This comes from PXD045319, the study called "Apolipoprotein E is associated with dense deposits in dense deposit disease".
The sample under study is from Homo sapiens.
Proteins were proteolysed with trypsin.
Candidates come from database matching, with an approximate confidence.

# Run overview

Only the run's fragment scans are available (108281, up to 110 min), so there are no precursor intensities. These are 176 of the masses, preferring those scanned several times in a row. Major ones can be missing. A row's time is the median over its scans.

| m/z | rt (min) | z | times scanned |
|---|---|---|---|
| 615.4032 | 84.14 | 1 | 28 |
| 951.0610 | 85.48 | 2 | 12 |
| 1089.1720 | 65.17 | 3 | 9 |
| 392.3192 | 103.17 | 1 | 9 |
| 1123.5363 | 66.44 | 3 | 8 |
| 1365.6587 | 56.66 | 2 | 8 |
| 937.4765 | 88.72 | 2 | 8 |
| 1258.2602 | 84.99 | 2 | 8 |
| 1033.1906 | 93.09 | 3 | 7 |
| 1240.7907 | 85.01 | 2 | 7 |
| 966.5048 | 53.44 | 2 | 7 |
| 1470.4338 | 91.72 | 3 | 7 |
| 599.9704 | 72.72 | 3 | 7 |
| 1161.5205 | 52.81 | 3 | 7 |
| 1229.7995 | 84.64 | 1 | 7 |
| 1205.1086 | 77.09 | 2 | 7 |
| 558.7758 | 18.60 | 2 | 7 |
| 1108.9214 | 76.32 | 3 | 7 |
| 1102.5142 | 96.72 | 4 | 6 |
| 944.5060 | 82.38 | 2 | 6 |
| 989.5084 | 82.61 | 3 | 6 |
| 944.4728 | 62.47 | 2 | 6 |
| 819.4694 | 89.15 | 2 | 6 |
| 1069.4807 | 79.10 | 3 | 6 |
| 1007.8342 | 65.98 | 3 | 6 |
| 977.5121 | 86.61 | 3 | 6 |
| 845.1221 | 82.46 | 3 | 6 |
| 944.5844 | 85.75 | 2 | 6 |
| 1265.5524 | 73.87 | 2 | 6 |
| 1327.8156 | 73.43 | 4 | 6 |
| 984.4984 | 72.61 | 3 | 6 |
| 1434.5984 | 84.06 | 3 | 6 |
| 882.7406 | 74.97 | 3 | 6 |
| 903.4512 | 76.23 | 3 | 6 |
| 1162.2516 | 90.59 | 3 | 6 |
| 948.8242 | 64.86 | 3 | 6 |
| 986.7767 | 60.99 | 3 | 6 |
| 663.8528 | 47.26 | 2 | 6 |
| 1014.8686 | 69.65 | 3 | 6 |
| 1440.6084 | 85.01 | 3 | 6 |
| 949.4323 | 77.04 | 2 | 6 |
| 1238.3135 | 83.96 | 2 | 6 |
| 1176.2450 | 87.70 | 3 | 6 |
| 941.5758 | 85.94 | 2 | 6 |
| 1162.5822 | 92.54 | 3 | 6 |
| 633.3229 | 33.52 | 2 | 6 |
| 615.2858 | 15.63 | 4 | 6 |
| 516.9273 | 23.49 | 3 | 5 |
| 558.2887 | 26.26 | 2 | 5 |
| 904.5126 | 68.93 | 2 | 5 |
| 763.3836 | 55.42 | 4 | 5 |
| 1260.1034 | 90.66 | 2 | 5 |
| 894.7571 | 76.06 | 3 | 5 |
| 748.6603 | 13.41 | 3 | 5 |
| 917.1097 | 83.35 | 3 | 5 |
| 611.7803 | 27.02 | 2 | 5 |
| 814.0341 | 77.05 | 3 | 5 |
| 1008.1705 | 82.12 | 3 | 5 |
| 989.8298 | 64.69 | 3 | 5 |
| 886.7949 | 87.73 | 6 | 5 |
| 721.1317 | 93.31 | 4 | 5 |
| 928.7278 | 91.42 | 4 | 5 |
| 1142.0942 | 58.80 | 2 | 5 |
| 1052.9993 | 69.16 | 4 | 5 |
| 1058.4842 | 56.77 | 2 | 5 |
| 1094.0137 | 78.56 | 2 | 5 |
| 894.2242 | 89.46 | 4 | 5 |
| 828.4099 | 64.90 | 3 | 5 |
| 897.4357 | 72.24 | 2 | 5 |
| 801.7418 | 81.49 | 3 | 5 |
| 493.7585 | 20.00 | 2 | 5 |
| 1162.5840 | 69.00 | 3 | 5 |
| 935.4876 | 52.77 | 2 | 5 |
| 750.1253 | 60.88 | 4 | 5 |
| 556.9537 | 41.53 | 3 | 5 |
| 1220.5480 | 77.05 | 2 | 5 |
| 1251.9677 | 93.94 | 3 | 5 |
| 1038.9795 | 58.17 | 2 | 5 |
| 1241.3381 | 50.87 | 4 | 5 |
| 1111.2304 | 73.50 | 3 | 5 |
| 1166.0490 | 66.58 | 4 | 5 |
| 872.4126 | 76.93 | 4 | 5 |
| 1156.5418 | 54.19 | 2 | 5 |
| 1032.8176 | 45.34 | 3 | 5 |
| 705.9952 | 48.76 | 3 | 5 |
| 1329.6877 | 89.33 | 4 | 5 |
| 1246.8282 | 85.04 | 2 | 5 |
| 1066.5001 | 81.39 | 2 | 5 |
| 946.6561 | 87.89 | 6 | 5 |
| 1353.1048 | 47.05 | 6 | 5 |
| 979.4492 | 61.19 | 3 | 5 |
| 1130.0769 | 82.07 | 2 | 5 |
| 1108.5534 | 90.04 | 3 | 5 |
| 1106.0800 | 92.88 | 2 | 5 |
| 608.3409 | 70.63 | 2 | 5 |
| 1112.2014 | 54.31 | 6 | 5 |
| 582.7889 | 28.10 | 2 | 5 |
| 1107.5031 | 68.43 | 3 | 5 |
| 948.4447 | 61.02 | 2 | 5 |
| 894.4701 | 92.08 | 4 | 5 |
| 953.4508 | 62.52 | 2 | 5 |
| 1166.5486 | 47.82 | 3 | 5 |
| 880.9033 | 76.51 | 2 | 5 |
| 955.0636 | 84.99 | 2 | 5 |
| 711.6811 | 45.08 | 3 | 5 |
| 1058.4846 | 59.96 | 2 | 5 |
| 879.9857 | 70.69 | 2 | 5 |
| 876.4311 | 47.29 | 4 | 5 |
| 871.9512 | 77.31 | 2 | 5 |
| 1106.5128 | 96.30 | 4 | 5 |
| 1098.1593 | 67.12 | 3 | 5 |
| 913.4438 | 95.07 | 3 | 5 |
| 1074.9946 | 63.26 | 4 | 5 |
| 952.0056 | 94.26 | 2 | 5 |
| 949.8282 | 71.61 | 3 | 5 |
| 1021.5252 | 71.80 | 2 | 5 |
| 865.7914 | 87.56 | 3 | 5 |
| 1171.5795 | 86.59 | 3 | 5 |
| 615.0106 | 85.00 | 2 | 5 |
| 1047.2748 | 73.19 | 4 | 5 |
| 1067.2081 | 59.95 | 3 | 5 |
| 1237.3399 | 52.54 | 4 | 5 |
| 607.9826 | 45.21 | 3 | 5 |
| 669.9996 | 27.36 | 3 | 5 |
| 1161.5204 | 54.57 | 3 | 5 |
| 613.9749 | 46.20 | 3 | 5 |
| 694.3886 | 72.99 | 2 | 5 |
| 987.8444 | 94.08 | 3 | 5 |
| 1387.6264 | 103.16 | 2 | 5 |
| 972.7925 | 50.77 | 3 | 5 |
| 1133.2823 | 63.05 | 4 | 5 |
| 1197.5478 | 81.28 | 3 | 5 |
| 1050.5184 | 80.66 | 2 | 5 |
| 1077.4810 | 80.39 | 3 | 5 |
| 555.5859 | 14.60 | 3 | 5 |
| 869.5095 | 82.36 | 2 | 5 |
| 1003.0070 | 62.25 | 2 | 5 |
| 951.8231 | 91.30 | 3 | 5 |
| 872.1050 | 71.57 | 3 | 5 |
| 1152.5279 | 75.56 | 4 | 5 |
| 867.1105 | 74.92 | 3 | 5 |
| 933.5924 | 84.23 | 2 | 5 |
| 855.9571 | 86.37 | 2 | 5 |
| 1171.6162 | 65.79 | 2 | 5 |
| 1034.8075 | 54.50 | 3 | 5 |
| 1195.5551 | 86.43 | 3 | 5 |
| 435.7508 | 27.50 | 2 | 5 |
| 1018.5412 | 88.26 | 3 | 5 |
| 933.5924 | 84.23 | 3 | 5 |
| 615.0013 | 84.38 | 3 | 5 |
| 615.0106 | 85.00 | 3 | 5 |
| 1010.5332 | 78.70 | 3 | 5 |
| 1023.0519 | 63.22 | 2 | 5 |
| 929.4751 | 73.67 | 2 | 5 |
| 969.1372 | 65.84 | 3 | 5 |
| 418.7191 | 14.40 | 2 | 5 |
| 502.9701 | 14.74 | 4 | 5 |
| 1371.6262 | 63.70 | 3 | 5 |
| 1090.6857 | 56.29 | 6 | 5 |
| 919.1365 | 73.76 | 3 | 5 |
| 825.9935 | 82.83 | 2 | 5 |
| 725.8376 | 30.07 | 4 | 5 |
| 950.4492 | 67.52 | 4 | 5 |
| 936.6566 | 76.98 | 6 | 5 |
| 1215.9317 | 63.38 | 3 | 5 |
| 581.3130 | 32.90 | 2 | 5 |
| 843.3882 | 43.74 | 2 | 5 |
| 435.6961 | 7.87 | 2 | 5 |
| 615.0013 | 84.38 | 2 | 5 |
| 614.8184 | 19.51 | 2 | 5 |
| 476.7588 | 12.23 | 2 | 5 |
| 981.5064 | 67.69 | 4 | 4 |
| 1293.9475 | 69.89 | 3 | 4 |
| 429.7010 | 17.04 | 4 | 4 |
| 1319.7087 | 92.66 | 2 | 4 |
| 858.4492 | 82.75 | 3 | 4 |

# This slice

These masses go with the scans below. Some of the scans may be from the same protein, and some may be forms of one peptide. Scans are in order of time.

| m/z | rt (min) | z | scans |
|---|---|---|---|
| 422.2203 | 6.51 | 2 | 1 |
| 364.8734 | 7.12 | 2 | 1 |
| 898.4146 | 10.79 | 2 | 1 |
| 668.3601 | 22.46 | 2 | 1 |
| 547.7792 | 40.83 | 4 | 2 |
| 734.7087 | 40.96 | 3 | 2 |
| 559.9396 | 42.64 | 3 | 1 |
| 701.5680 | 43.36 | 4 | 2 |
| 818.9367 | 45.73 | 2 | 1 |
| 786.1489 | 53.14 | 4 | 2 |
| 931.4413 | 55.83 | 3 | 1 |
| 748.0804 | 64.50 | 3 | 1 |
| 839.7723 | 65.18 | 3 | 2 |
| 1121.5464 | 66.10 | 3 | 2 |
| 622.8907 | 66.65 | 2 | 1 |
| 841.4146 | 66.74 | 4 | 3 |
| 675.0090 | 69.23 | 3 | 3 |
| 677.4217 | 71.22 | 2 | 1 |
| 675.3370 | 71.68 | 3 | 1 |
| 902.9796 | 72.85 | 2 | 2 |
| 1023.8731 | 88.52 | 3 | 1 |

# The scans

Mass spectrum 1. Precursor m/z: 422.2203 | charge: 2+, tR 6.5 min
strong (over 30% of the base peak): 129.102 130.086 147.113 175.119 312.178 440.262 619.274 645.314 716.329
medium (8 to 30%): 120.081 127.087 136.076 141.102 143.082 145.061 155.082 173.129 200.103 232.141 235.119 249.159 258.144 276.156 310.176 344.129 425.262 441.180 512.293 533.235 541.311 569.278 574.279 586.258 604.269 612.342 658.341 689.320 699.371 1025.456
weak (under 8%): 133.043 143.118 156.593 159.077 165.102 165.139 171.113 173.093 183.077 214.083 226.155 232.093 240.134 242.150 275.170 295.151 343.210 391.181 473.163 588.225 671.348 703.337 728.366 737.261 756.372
Sequences that fit:
#1 SGSATPPAR (very high)
Peak annotations:
175.119 → y1
440.262 → y4
145.061 → b2
541.311 → y5
612.342 → y6
214.083 → b3-H2O
232.093 → b3
343.210 → y3

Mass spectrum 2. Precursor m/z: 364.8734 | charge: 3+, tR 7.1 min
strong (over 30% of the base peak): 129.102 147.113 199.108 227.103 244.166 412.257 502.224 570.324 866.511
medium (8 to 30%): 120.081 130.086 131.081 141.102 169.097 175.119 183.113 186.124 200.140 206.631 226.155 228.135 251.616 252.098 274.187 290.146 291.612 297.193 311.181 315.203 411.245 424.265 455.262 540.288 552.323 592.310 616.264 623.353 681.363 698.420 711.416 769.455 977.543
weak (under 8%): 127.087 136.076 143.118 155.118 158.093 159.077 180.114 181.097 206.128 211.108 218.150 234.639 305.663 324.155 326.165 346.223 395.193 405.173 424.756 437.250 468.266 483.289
Sequences that fit:
#1 PEPAKSAPAPK (very high)
Peak annotations:
129.102 → y1-H2O
244.166 → y2
199.108 → a2
227.103 → b2
412.257 → y4
866.511 → y9
147.113 → y1
570.324 → y6
206.631 → y4 2+
169.097 → int PA
141.102 → int PA-CO
769.455 → y8
130.086 → y1-NH3
297.193 → y3-H2O
698.420 → y7
977.543 → y10-H2O
226.155 → y2-H2O
455.262 → int PAKSA
131.081 → int SA-CO
200.140 → int AK
315.203 → y3
592.310 → b6-H2O
681.363 → b7
395.193 → b4
483.289 → y5
324.155 → b3
159.077 → int SA
305.663 → b6 2+
424.756 → y9-H2O 2+

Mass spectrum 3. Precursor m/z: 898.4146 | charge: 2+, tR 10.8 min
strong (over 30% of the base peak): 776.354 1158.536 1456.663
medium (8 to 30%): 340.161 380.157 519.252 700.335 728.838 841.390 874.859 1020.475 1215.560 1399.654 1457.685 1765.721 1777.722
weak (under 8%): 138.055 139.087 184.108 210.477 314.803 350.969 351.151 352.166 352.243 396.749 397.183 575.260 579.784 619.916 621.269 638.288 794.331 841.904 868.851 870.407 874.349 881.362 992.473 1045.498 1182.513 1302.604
Sequences that fit:
#1 PQNGLC(+57.02)NARFGSAM(+15.99)EK (low)
Peak annotations:
1158.536 → b10
1456.663 → y13
1215.560 → b11
1399.654 → y12
700.335 → y12 2+
380.157 → b4-NH3
340.161 → b3
841.390 → y15-NH3 2+
728.838 → y13 2+
1302.604 → b12
579.784 → b10 2+
397.183 → b4
638.288 → y6

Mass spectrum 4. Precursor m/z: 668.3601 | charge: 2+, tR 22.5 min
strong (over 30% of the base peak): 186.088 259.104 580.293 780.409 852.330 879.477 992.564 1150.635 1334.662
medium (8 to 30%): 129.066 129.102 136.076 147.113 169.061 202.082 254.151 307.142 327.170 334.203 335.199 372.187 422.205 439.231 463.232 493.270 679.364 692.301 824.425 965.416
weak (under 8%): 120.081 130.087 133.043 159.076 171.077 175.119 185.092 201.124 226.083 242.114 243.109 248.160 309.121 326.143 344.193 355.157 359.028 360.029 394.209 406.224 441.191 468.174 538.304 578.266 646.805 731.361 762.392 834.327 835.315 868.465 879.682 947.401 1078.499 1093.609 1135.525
Sequences that fit:
#1 GQGTLVTVSSASTK (very high)
Peak annotations:
780.409 → y8
879.477 → y9
1150.635 → y12
580.293 → y6
992.564 → y10
186.088 → b2
169.061 → b2-NH3
679.364 → y7
129.102 → y1-H2O
335.199 → y3
493.270 → y5
147.113 → y1
439.231 → b5-H2O
243.109 → b3
201.124 → int VT
406.224 → y4
326.143 → b4-H2O
130.087 → y1-NH3
1093.609 → y11
248.160 → y2
538.304 → b6-H2O
226.083 → b3-NH3
762.392 → y8-H2O
159.076 → int GT

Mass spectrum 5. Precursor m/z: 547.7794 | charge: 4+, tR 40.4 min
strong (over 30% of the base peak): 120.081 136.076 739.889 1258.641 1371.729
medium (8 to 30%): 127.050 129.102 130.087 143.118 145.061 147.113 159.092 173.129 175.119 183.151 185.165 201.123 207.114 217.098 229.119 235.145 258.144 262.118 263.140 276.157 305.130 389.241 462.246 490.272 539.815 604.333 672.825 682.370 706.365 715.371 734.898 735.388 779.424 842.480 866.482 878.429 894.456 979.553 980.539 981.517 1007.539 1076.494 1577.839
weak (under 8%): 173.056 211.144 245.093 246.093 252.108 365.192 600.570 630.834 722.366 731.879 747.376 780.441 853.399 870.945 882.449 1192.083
Sequences that fit:
#1 FNWYVDGVEVHNAKTK(+27.99)PR (low)
#2 FNWYVDGVEVHNAK(+27.99)TKPR (very low)
Too few site-determining ions to place the modification firmly.
Peak annotations (top candidate):
120.081 → imm(F)
739.889 → y13 2+
136.076 → imm(Y)
490.272 → y8 2+
159.092 → imm(W)
842.480 → y7
1577.839 → y14
682.370 → y12 2+
979.553 → y8
175.119 → y1
604.333 → y10 2+
262.118 → b2
539.815 → y9 2+
870.945 → y15 2+
245.093 → b2-NH3

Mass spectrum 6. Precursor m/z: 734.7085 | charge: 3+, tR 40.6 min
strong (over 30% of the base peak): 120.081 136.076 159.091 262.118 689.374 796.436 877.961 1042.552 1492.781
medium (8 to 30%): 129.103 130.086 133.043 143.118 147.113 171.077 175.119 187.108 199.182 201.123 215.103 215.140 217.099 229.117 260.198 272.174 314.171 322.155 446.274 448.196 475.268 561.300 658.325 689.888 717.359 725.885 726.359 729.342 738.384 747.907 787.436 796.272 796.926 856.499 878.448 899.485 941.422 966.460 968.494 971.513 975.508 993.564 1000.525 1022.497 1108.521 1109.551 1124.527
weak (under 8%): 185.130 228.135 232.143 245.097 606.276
Sequences that fit:
#1 FNWYVDGVEVHNAK(+42.01)TKPR (low)
#2 FNWYVDGVEVHNAKTK(+42.01)PR (very low)
Too few site-determining ions to place the modification firmly.
Peak annotations (top candidate):
1492.781 → y13
120.081 → imm(F)
796.436 → y14 2+
689.374 → y12 2+
877.961 → y15 2+
262.118 → b2
136.076 → imm(Y)
159.091 → imm(W)
175.119 → y1
993.564 → y8
272.174 → y2
448.196 → b3
856.499 → y7
738.384 → y13-NH3 2+
215.103 → int VD
143.118 → imm(K(ac))
201.123 → int VE-CO
187.108 → int VD-CO
229.117 → int VE
787.436 → y14-H2O 2+
245.097 → b2-NH3

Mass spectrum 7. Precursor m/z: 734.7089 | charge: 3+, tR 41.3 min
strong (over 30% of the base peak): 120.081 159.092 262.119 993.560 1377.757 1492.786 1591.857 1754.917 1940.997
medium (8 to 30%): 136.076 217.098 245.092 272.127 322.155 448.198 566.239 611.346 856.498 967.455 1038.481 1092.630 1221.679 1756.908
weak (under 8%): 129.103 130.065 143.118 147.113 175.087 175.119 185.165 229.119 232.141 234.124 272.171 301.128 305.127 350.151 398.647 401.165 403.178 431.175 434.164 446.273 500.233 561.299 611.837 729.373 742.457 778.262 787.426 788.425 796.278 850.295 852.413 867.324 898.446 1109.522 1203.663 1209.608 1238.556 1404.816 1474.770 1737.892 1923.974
Sequences that fit:
#1 FNWYVDGVEVHNAK(+42.01)TKPR (low)
#2 FNWYVDGVEVHNAKTK(+42.01)PR (very low)
Too few site-determining ions to place the modification firmly.
Peak annotations (top candidate):
1591.857 → y14
1492.786 → y13
1377.757 → y12
1754.917 → y15
1940.997 → y16
120.081 → imm(F)
993.560 → y8
262.119 → b2
159.092 → imm(W)
1092.630 → y9
856.498 → y7
448.198 → b3
136.076 → imm(Y)
245.092 → b2-NH3
1221.679 → y10
322.155 → int WY-CO
1923.974 → y16-NH3
1474.770 → y13-H2O
272.171 → y2
1737.892 → y15-NH3
234.124 → a2
742.457 → y6
431.175 → b3-NH3
350.151 → int WY
175.119 → y1
229.119 → int VE
401.165 → int DGVE
1203.663 → y10-H2O
301.128 → int NW
787.426 → y14-H2O 2+
143.118 → imm(K(ac))

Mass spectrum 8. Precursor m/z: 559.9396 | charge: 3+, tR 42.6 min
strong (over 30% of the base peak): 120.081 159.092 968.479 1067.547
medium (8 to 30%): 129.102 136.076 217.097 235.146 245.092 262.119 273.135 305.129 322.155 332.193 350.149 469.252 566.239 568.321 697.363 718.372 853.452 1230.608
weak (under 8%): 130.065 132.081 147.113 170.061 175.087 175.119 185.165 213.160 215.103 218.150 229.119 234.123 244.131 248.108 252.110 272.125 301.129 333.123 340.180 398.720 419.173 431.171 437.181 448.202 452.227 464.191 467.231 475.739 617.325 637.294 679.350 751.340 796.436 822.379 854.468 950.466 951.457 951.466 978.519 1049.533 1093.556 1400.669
Sequences that fit:
#1 FNWYVDGVEVHNAK (very high)
Peak annotations:
968.479 → y9
120.081 → imm(F)
1067.547 → y10
159.092 → imm(W)
697.363 → y6
262.119 → b2
322.155 → int WY-CO
136.076 → imm(Y)
469.252 → y4
568.321 → y5
245.092 → b2-NH3
853.452 → y8
350.149 → int WY
129.102 → y1-H2O
332.193 → y3
1230.608 → y11
273.135 → int NW-CO
448.202 → b3
464.191 → int NWY
301.129 → int NW
234.123 → a2
796.436 → y7
679.350 → y6-H2O
431.171 → b3-NH3
1049.533 → y10-H2O
950.466 → y9-H2O
147.113 → y1
340.180 → y6-H2O 2+
252.110 → int HN
272.125 → int VDG
218.150 → y2
951.457 → y9-NH3
475.739 → y9-H2O 2+
452.227 → y4-NH3
229.119 → int VE
398.720 → y7 2+
215.103 → int VD

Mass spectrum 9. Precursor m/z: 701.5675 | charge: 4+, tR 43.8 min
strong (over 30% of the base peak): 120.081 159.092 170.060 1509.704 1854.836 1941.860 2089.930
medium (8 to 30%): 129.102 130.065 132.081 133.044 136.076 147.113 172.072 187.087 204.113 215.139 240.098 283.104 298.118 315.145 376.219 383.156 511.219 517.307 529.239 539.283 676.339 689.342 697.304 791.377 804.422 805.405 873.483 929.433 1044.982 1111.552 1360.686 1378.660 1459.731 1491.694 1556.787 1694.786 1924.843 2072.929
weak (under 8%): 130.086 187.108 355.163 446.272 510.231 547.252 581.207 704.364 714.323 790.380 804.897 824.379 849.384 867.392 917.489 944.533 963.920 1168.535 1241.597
Sequences that fit:
#1 WQQGN(+0.98)VFSC(+57.02)SVMHEALHNHYTQK picked at isotope +1 (very low)
#2 WQEGNVFSC(+57.02)SVMHEALHNHYTQK picked at isotope +1 (very low)
#3 WQQGN(+0.98)VFSC(+57.02)SVMHEALHN(+0.98)HYTQK (very low)
#4 WQQ(+0.98)GNVFSC(+57.02)SVMHEALHN(+0.98)HYTQK (very low)
Peak annotations (top candidate):
1941.860 → y16
159.092 → imm(W)
120.081 → imm(F)
1854.836 → y15
676.339 → y5
1924.843 → y16-NH3
1694.786 → y14
298.118 → b2-NH3
315.145 → b2
697.304 → b6-NH3
129.102 → y1-H2O
791.377 → y6 M+1
1044.982 → y17 2+
539.283 → y4
147.113 → y1
1111.552 → y9
1491.694 → y12-NH3
136.076 → imm(Y)
133.044 → imm(C(cam))
376.219 → y3
689.342 → y11 2+
714.323 → b6
187.108 → int SV
790.380 → y6
130.086 → y1-NH3

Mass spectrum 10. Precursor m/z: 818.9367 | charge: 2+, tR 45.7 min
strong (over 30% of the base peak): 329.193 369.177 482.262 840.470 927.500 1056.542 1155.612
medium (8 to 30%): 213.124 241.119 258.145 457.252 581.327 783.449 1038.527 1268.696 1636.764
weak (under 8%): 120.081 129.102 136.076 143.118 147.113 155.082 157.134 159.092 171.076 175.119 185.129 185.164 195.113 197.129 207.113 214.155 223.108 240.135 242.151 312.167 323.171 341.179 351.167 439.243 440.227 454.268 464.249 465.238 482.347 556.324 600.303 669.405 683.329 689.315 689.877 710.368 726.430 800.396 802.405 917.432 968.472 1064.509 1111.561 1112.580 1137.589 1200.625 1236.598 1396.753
Sequences that fit:
#1 (-17.03)-QKELVESSIAHEKR (moderate)
Peak annotations:
1056.542 → y9
369.177 → b3
1155.612 → y10
927.500 → y8
482.262 → b4
840.470 → y7
1268.696 → y11
258.145 → int KE
1038.527 → y9-H2O
581.327 → b5
351.167 → b3-H2O
175.119 → y1
454.268 → a4
341.179 → a3
464.249 → y8 2+
710.368 → b6
240.135 → b2
223.108 → b2-NH3
465.238 → b4-NH3
185.129 → int IA
157.134 → int IA-CO

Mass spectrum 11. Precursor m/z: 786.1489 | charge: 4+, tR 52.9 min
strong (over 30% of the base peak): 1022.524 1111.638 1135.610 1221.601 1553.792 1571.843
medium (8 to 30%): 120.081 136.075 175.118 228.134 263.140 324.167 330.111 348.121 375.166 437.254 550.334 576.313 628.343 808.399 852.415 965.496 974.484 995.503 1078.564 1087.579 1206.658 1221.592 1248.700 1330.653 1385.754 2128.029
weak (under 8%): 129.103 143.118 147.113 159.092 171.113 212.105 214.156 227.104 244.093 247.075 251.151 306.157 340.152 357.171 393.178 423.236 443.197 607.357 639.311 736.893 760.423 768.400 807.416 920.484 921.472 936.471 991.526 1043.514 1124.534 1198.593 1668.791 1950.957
Sequences that fit: none found
Some peaks fit a peptide that may have been co-isolated: VSHLLGINVTDFTR/2 at m/z 786.43, with y1 175.118, b3 324.167, y3 423.236, b4 437.254, b5 550.334, b6 607.357, y5 639.311, y7 852.415, y9 1022.524, y10 1135.610, y11 1248.700, y12 1385.754

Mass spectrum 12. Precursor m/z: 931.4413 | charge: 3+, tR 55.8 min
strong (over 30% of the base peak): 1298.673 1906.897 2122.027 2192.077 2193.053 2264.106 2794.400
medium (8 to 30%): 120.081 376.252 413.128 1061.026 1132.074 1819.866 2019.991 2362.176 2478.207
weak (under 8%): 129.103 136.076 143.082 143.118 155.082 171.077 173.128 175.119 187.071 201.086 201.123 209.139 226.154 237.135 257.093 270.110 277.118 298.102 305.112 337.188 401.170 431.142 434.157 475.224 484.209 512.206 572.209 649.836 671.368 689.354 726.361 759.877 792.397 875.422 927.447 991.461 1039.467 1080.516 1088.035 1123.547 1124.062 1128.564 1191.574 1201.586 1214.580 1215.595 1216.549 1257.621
Sequences that fit:
#1 EGEDVAATISATETLSEEEQEELRR (high)
Peak annotations:
2192.077 → y19
1906.897 → y16
2019.991 → y17
2362.176 → y21
1132.074 → y20 2+
413.128 → b4-H2O
1819.866 → y15
1061.026 → y18 2+
175.119 → y1
1123.547 → y20-NH3 2+
431.142 → b4
1088.035 → y19-NH3 2+
187.071 → b2
298.102 → b3-H2O
512.206 → b5-H2O
759.877 → y12 2+
401.170 → int GEDV

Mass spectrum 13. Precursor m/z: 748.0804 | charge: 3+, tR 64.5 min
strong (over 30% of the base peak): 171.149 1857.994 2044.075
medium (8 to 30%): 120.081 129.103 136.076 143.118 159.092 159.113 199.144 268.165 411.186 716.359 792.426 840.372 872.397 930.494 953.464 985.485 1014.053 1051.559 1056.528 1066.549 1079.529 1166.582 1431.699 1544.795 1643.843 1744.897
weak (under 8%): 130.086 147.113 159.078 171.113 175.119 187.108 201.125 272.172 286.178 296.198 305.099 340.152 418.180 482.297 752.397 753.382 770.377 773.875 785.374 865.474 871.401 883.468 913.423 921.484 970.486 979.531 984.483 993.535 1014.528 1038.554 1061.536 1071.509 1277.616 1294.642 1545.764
Sequences that fit:
#1 VVSVLTVLHQDWLNGK(+14.02)EYK (moderate)
#2 VVSVLTVLHQDWLNGKE(+14.02)YK (very low)
Too few site-determining ions to place the modification firmly.
Peak annotations (top candidate):
2044.075 → y17
171.149 → a2
1857.994 → y15
1744.897 → y14
1431.699 → y11
199.144 → b2
1544.795 → y12
716.359 → y11 2+
136.076 → imm(Y)
1166.582 → y9
1051.559 → y8
1643.843 → y13
268.165 → b3-H2O
1014.053 → y17-NH3 2+
159.113 → int VS-CO
129.103 → y1-H2O
159.092 → imm(W)
147.113 → y1
1294.642 → y10
286.178 → b3
752.397 → y6
865.474 → y7
130.086 → y1-NH3
187.108 → int VS
201.125 → int TV
1277.616 → y10-NH3

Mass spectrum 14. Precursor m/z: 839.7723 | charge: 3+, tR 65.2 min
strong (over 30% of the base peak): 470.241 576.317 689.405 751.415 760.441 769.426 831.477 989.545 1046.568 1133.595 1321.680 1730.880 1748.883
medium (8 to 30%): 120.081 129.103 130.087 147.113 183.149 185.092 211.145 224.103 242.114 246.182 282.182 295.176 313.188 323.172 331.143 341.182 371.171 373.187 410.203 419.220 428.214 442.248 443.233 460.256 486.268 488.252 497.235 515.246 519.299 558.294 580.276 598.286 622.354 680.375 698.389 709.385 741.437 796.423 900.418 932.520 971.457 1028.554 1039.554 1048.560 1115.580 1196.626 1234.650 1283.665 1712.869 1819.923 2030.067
Sequences that fit:
#1 GPSVFPLAPSSK(+27.99)STSGGTAALGC(+57.02)LVK (high)
Peak annotations:
1046.568 → y11
769.426 → b8
576.317 → y5
760.441 → y7
1133.595 → y12
1748.883 → y18
831.477 → y8
989.545 → y10
470.241 → b5-H2O
689.405 → y6
1730.880 → y18-H2O
751.415 → b8-H2O
1321.680 → y14
932.520 → y9
460.256 → a5
323.172 → b4-H2O
147.113 → y1
488.252 → b5
2030.067 → y21
698.389 → b7
428.214 → int PSSK(+27.99)
1234.650 → y13
1028.554 → y11-H2O
1115.580 → y12-H2O
282.182 → int PLA
242.114 → b3
224.103 → b3-H2O
313.188 → a4
515.246 → int PSSK(+27.99)S
519.299 → y4
1196.626 → b12
341.182 → b4
558.294 → y12-H2O 2+
246.182 → y2
129.103 → y1-H2O
120.081 → imm(F)
211.145 → int PL
185.092 → int PS
680.375 → b7-H2O
1819.923 → y19
130.087 → y1-NH3
183.149 → int PL-CO
486.268 → y10-H2O 2+
331.143 → int LGC(+57.02)
1283.665 → b13

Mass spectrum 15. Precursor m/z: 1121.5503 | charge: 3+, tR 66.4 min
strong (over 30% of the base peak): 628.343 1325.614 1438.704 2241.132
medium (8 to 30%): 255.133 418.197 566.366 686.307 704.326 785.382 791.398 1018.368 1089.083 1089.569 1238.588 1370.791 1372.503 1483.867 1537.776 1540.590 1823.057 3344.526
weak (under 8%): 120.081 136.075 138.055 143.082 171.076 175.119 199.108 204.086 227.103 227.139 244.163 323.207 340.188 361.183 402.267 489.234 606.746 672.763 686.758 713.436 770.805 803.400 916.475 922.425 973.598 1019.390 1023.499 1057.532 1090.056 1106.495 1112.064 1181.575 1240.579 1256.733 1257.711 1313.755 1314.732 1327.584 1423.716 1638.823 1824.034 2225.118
Sequences that fit:
#1 (+27.99)-SC(+57.02)DKTHTC(+57.02)PPC(+57.02)PAPELLGGPSVFLFPPKPK (very low)
#2 S(+27.99)C(+57.02)DKTHTC(+57.02)PPC(+57.02)PAPELLGGPSVFLFPPKPK (very low)
#3 SC(+57.02)DK(+27.99)THTC(+57.02)PPC(+57.02)PAPELLGGPSVFLFPPKPK (very low)
Too few site-determining ions to place the modification firmly.
Peak annotations (top candidate):
1325.614 → b24 2+
566.366 → y5
1370.791 → y13
1823.057 → y17
1540.590 → b13
1018.368 → b8
1372.503 → b11
1483.867 → y14
340.188 → int PEL
1256.733 → y11
227.139 → y2-NH3
1313.755 → y12
323.207 → int PPK
120.081 → imm(F)
686.758 → b11 2+
606.746 → b10 2+
713.436 → y6
770.805 → b13 2+
244.163 → y2
973.598 → y8

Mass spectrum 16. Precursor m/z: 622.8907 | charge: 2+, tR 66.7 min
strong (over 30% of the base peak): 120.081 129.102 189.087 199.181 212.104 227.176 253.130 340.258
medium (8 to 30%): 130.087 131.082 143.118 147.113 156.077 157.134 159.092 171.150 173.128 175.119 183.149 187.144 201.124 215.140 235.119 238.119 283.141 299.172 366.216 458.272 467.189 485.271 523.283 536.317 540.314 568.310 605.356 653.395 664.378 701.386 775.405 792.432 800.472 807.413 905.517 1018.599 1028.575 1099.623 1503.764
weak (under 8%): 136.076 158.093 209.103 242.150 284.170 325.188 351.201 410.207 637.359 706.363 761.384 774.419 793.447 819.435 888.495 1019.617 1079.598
Sequences that fit:
#1 LLLLQQGLLPH (very high)
Peak annotations:
227.176 → b2
199.181 → a2
253.130 → y2
340.258 → b3
156.077 → y1
235.119 → y2-H2O
905.517 → y8
775.405 → y7-NH3
536.317 → y5
1018.599 → y9
366.216 → y3
792.432 → y7
299.172 → int QGL
664.378 → y6
888.495 → y8-NH3

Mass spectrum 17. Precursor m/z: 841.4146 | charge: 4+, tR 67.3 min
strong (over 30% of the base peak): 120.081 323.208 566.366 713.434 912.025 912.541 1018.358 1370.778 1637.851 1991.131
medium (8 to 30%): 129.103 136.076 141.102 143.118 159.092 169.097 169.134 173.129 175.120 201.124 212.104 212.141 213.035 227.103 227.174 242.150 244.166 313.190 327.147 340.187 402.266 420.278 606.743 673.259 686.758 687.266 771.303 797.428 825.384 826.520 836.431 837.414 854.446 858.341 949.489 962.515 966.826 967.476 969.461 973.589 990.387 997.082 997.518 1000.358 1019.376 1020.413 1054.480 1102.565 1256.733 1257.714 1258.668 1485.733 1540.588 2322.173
Sequences that fit:
#1 SC(+57.02)DK(+27.99)THTC(+57.02)PPC(+57.02)PAPELLGGPSVFLFPPKPK (very low)
Peak annotations:
566.366 → y5
120.081 → imm(F)
912.025 → y17 2+
1991.131 → y19
713.434 → y6
1018.358 → b8
323.208 → int PPK
1370.778 → y13
973.589 → y8
129.103 → y1-H2O
340.187 → int PEL
606.743 → b10 2+
1256.733 → y11
858.341 → b7
212.104 → int GGP
687.266 → b11 2+ M+1
1540.588 → b13
1000.358 → b8-H2O
826.520 → y7
244.166 → y2
686.758 → b11 2+

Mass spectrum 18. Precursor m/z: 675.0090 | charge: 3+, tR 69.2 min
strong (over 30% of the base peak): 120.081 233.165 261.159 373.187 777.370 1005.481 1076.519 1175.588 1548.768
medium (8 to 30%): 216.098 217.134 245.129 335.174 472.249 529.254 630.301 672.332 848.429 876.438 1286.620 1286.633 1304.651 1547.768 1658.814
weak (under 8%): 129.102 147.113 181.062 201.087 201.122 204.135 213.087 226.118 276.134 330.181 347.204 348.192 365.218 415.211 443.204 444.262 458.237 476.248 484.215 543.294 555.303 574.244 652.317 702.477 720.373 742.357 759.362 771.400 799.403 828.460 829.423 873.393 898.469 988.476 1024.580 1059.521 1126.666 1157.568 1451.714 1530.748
Sequences that fit:
#1 FLSQPFQVAEVFTGHMGK (very high)
Peak annotations:
120.081 → imm(F)
1076.519 → y10
233.165 → a2
777.370 → y7
373.187 → int QPF
1175.588 → y11
261.159 → b2
1005.481 → y9
876.438 → y8
630.301 → y6
529.254 → y5
1547.768 → y14
217.134 → int PF-CO
216.098 → int SQ
245.129 → int PF
1286.620 → y12-NH3
672.332 → int PFQVAE
335.174 → y3
848.429 → b7
276.134 → int FQ
476.248 → b4
204.135 → y2
543.294 → int PFQVA
759.362 → y7-H2O
201.087 → int AE
720.373 → b6
348.192 → b3
226.118 → int QP
1530.748 → y14-NH3
1157.568 → y11-H2O
330.181 → b3-H2O
458.237 → b4-H2O
201.122 → int LS
147.113 → y1
443.204 → int FTGH
129.102 → y1-H2O

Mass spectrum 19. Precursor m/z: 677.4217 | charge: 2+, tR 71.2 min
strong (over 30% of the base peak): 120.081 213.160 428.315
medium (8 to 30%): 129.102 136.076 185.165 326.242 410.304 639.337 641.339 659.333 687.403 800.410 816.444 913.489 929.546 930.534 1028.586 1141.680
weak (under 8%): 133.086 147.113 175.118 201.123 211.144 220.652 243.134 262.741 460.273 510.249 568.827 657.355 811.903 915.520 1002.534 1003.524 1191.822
Sequences that fit:
#1 VLLVLELQGLQ(+0.98)K (low)
#2 VLLVLELQ(+0.98)GLQK (low)
Too few site-determining ions to place the modification firmly.
Peak annotations (top candidate):
213.160 → b2
185.165 → a2
929.546 → y8
326.242 → b3
1141.680 → y10
129.102 → y1-H2O
1028.586 → y9
816.444 → y7
687.403 → y6
147.113 → y1

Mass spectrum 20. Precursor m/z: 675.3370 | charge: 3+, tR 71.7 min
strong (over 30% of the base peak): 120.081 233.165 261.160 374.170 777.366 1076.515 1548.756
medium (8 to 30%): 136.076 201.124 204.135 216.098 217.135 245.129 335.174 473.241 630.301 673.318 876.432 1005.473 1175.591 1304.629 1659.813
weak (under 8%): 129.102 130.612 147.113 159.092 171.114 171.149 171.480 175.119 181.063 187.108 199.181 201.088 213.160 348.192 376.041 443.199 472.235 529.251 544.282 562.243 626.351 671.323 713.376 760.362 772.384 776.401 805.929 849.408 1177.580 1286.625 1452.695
Compared with scan 18, the neutral mass is about 0.98 Da heavier. Shared peaks include scan 18's y3, y5, y6, y7, y8, y9, y10 and y11. Moved by the same mass: scan 18's b7 to 849.408, y14 to 1548.756.
Sequences that fit:
#1 FLSQPFQ(+0.98)VAEVFTGHMGK (very high)
Peak annotations:
120.081 → imm(F)
233.165 → a2
777.366 → y7
1076.515 → y10
1548.756 → y14
374.170 → int PFQ(+0.98)
261.160 → b2
1005.473 → y9
630.301 → y6
1175.591 → y11
876.432 → y8
1304.629 → y12
217.135 → int PF-CO
245.129 → int PF
216.098 → int SQ
473.241 → int PFQ(+0.98)V
204.135 → y2
673.318 → int PFQ(+0.98)VAE
201.124 → int LS
1659.813 → y15-NH3
335.174 → y3
129.102 → y1-H2O
529.251 → y5
472.235 → y4
849.408 → b7
147.113 → y1
187.108 → y2-NH3
201.088 → int AE
348.192 → b3
1286.625 → y12-H2O
171.114 → int VA

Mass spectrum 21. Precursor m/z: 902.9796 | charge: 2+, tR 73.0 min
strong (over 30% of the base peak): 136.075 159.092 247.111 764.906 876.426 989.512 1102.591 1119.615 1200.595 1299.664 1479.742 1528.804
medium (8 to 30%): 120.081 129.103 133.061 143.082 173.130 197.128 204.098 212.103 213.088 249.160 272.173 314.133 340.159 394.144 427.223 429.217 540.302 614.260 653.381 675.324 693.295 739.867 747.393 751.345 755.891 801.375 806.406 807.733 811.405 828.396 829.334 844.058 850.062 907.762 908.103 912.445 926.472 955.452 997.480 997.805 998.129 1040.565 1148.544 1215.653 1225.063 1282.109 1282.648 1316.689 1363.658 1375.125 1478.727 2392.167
Sequences that fit:
#1 YLPDTLLLEEC(+57.02)GLLR (high)
Peak annotations:
989.512 → y8
1102.591 → y9
876.426 → y7
1528.804 → y13
136.075 → imm(Y)
764.906 → y13 2+
249.160 → a2
747.393 → y6
540.302 → int PDTLL
314.133 → int PDT
1040.565 → b9-H2O
755.891 → y13-H2O 2+

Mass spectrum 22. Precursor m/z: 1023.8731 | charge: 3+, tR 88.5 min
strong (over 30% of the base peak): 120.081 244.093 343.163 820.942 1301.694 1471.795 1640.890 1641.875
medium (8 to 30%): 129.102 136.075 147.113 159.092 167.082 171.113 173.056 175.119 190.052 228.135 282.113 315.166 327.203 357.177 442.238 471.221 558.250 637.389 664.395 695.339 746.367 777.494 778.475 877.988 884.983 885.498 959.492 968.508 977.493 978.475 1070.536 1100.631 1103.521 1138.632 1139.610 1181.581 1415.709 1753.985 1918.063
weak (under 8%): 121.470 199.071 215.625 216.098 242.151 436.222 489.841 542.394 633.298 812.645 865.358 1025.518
Sequences that fit:
#1 DGAVVQNLDQLYIPVSEQHWIGFLSLK (high)
Peak annotations:
244.093 → b3
1640.890 → y14
343.163 → b4
820.942 → y14 2+
120.081 → imm(F)
315.166 → a4
228.135 → int GAV
357.177 → int LDQ
136.075 → imm(Y)
173.056 → b2
147.113 → y1
471.221 → int QNLD
129.102 → y1-H2O
1100.631 → y9
1753.985 → y15
159.092 → imm(W)
664.395 → y6
442.238 → b5
777.494 → y7
327.203 → int VVQ
216.098 → a3

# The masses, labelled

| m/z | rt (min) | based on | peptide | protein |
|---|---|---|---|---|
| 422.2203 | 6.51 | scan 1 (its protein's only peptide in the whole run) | SGSATPPAR | NHERF2 (rests on one peptide) |
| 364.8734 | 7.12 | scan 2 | PEPAKSAPAPK | H2BC4 (or a close relative) |
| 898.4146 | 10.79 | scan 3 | PQNGLC(+57.02)NARFGSAM(+15.99)EK (only a guess) | FHAD1, if the peptide is right |
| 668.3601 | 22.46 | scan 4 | GQGTLVTVSSASTK | Immunoglobulin gamma-1 heavy chain (P0DOX5) |
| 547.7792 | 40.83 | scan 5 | FNWYVDGVEVHNAKTK(+27.99)PR (site uncertain) | Immunoglobulin gamma-1 heavy chain (P0DOX5) (or a close relative) |
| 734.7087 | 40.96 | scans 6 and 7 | FNWYVDGVEVHNAK(+42.01)TKPR (site uncertain) | Immunoglobulin gamma-1 heavy chain (P0DOX5) (or a close relative) |
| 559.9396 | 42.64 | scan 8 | FNWYVDGVEVHNAK | Immunoglobulin gamma-1 heavy chain (P0DOX5) (or a close relative) |
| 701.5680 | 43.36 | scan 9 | WQQGN(+0.98)VFSC(+57.02)SVMHEALHNHYTQK picked at isotope +1 (only a guess) | Immunoglobulin gamma-1 heavy chain (P0DOX5) (or a close relative), if the peptide is right |
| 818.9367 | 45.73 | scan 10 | (-17.03)-QKELVESSIAHEKR (uncertain) | - |
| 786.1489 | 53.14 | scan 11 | unassigned | - |
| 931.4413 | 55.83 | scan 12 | EGEDVAATISATETLSEEEQEELRR | TPD52 |
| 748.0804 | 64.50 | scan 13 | VVSVLTVLHQDWLNGK(+14.02)EYK (site uncertain) | Immunoglobulin gamma-1 heavy chain (P0DOX5) (or a close relative) |
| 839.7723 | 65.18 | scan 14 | GPSVFPLAPSSK(+27.99)STSGGTAALGC(+57.02)LVK | Immunoglobulin gamma-1 heavy chain (P0DOX5) (or a close relative) |
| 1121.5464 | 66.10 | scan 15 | (+27.99)-SC(+57.02)DKTHTC(+57.02)PPC(+57.02)PAPELLGGPSVFLFPPKPK (only a guess) | Immunoglobulin gamma-1 heavy chain (P0DOX5) (or a close relative), if the peptide is right |
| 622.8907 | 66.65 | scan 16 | LLLLQQGLLPH | TYRO3 |
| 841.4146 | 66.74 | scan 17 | SC(+57.02)DK(+27.99)THTC(+57.02)PPC(+57.02)PAPELLGGPSVFLFPPKPK (only a guess) | Immunoglobulin gamma-1 heavy chain (P0DOX5) (or a close relative), if the peptide is right |
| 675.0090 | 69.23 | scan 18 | FLSQPFQVAEVFTGHMGK | ATP5F1B |
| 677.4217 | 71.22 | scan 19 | VLLVLELQGLQ(+0.98)K (site uncertain) | GANAB |
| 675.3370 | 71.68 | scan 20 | FLSQPFQ(+0.98)VAEVFTGHMGK | ATP5F1B |
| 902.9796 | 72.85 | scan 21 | YLPDTLLLEEC(+57.02)GLLR | COMT |
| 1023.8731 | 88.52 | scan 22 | DGAVVQNLDQLYIPVSEQHWIGFLSLK | TYRO3 |

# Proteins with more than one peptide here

- Scans 4, 5, 6, 7, 8, 13 and 14: 5 peptides of Immunoglobulin gamma-1 heavy chain (P0DOX5). These scans cover residues 110-149, 277-294 and 304-322 of its 449 residues. 4 of the peptides could also come from a close relative. Scans 9, 15 and 17 may belong here too.
- Scans 16 and 22: 2 peptides of Tyrosine-protein kinase receptor TYRO3 (TYRO3, Q06418). These scans cover residues 79-105 and 877-887 of its 890 residues.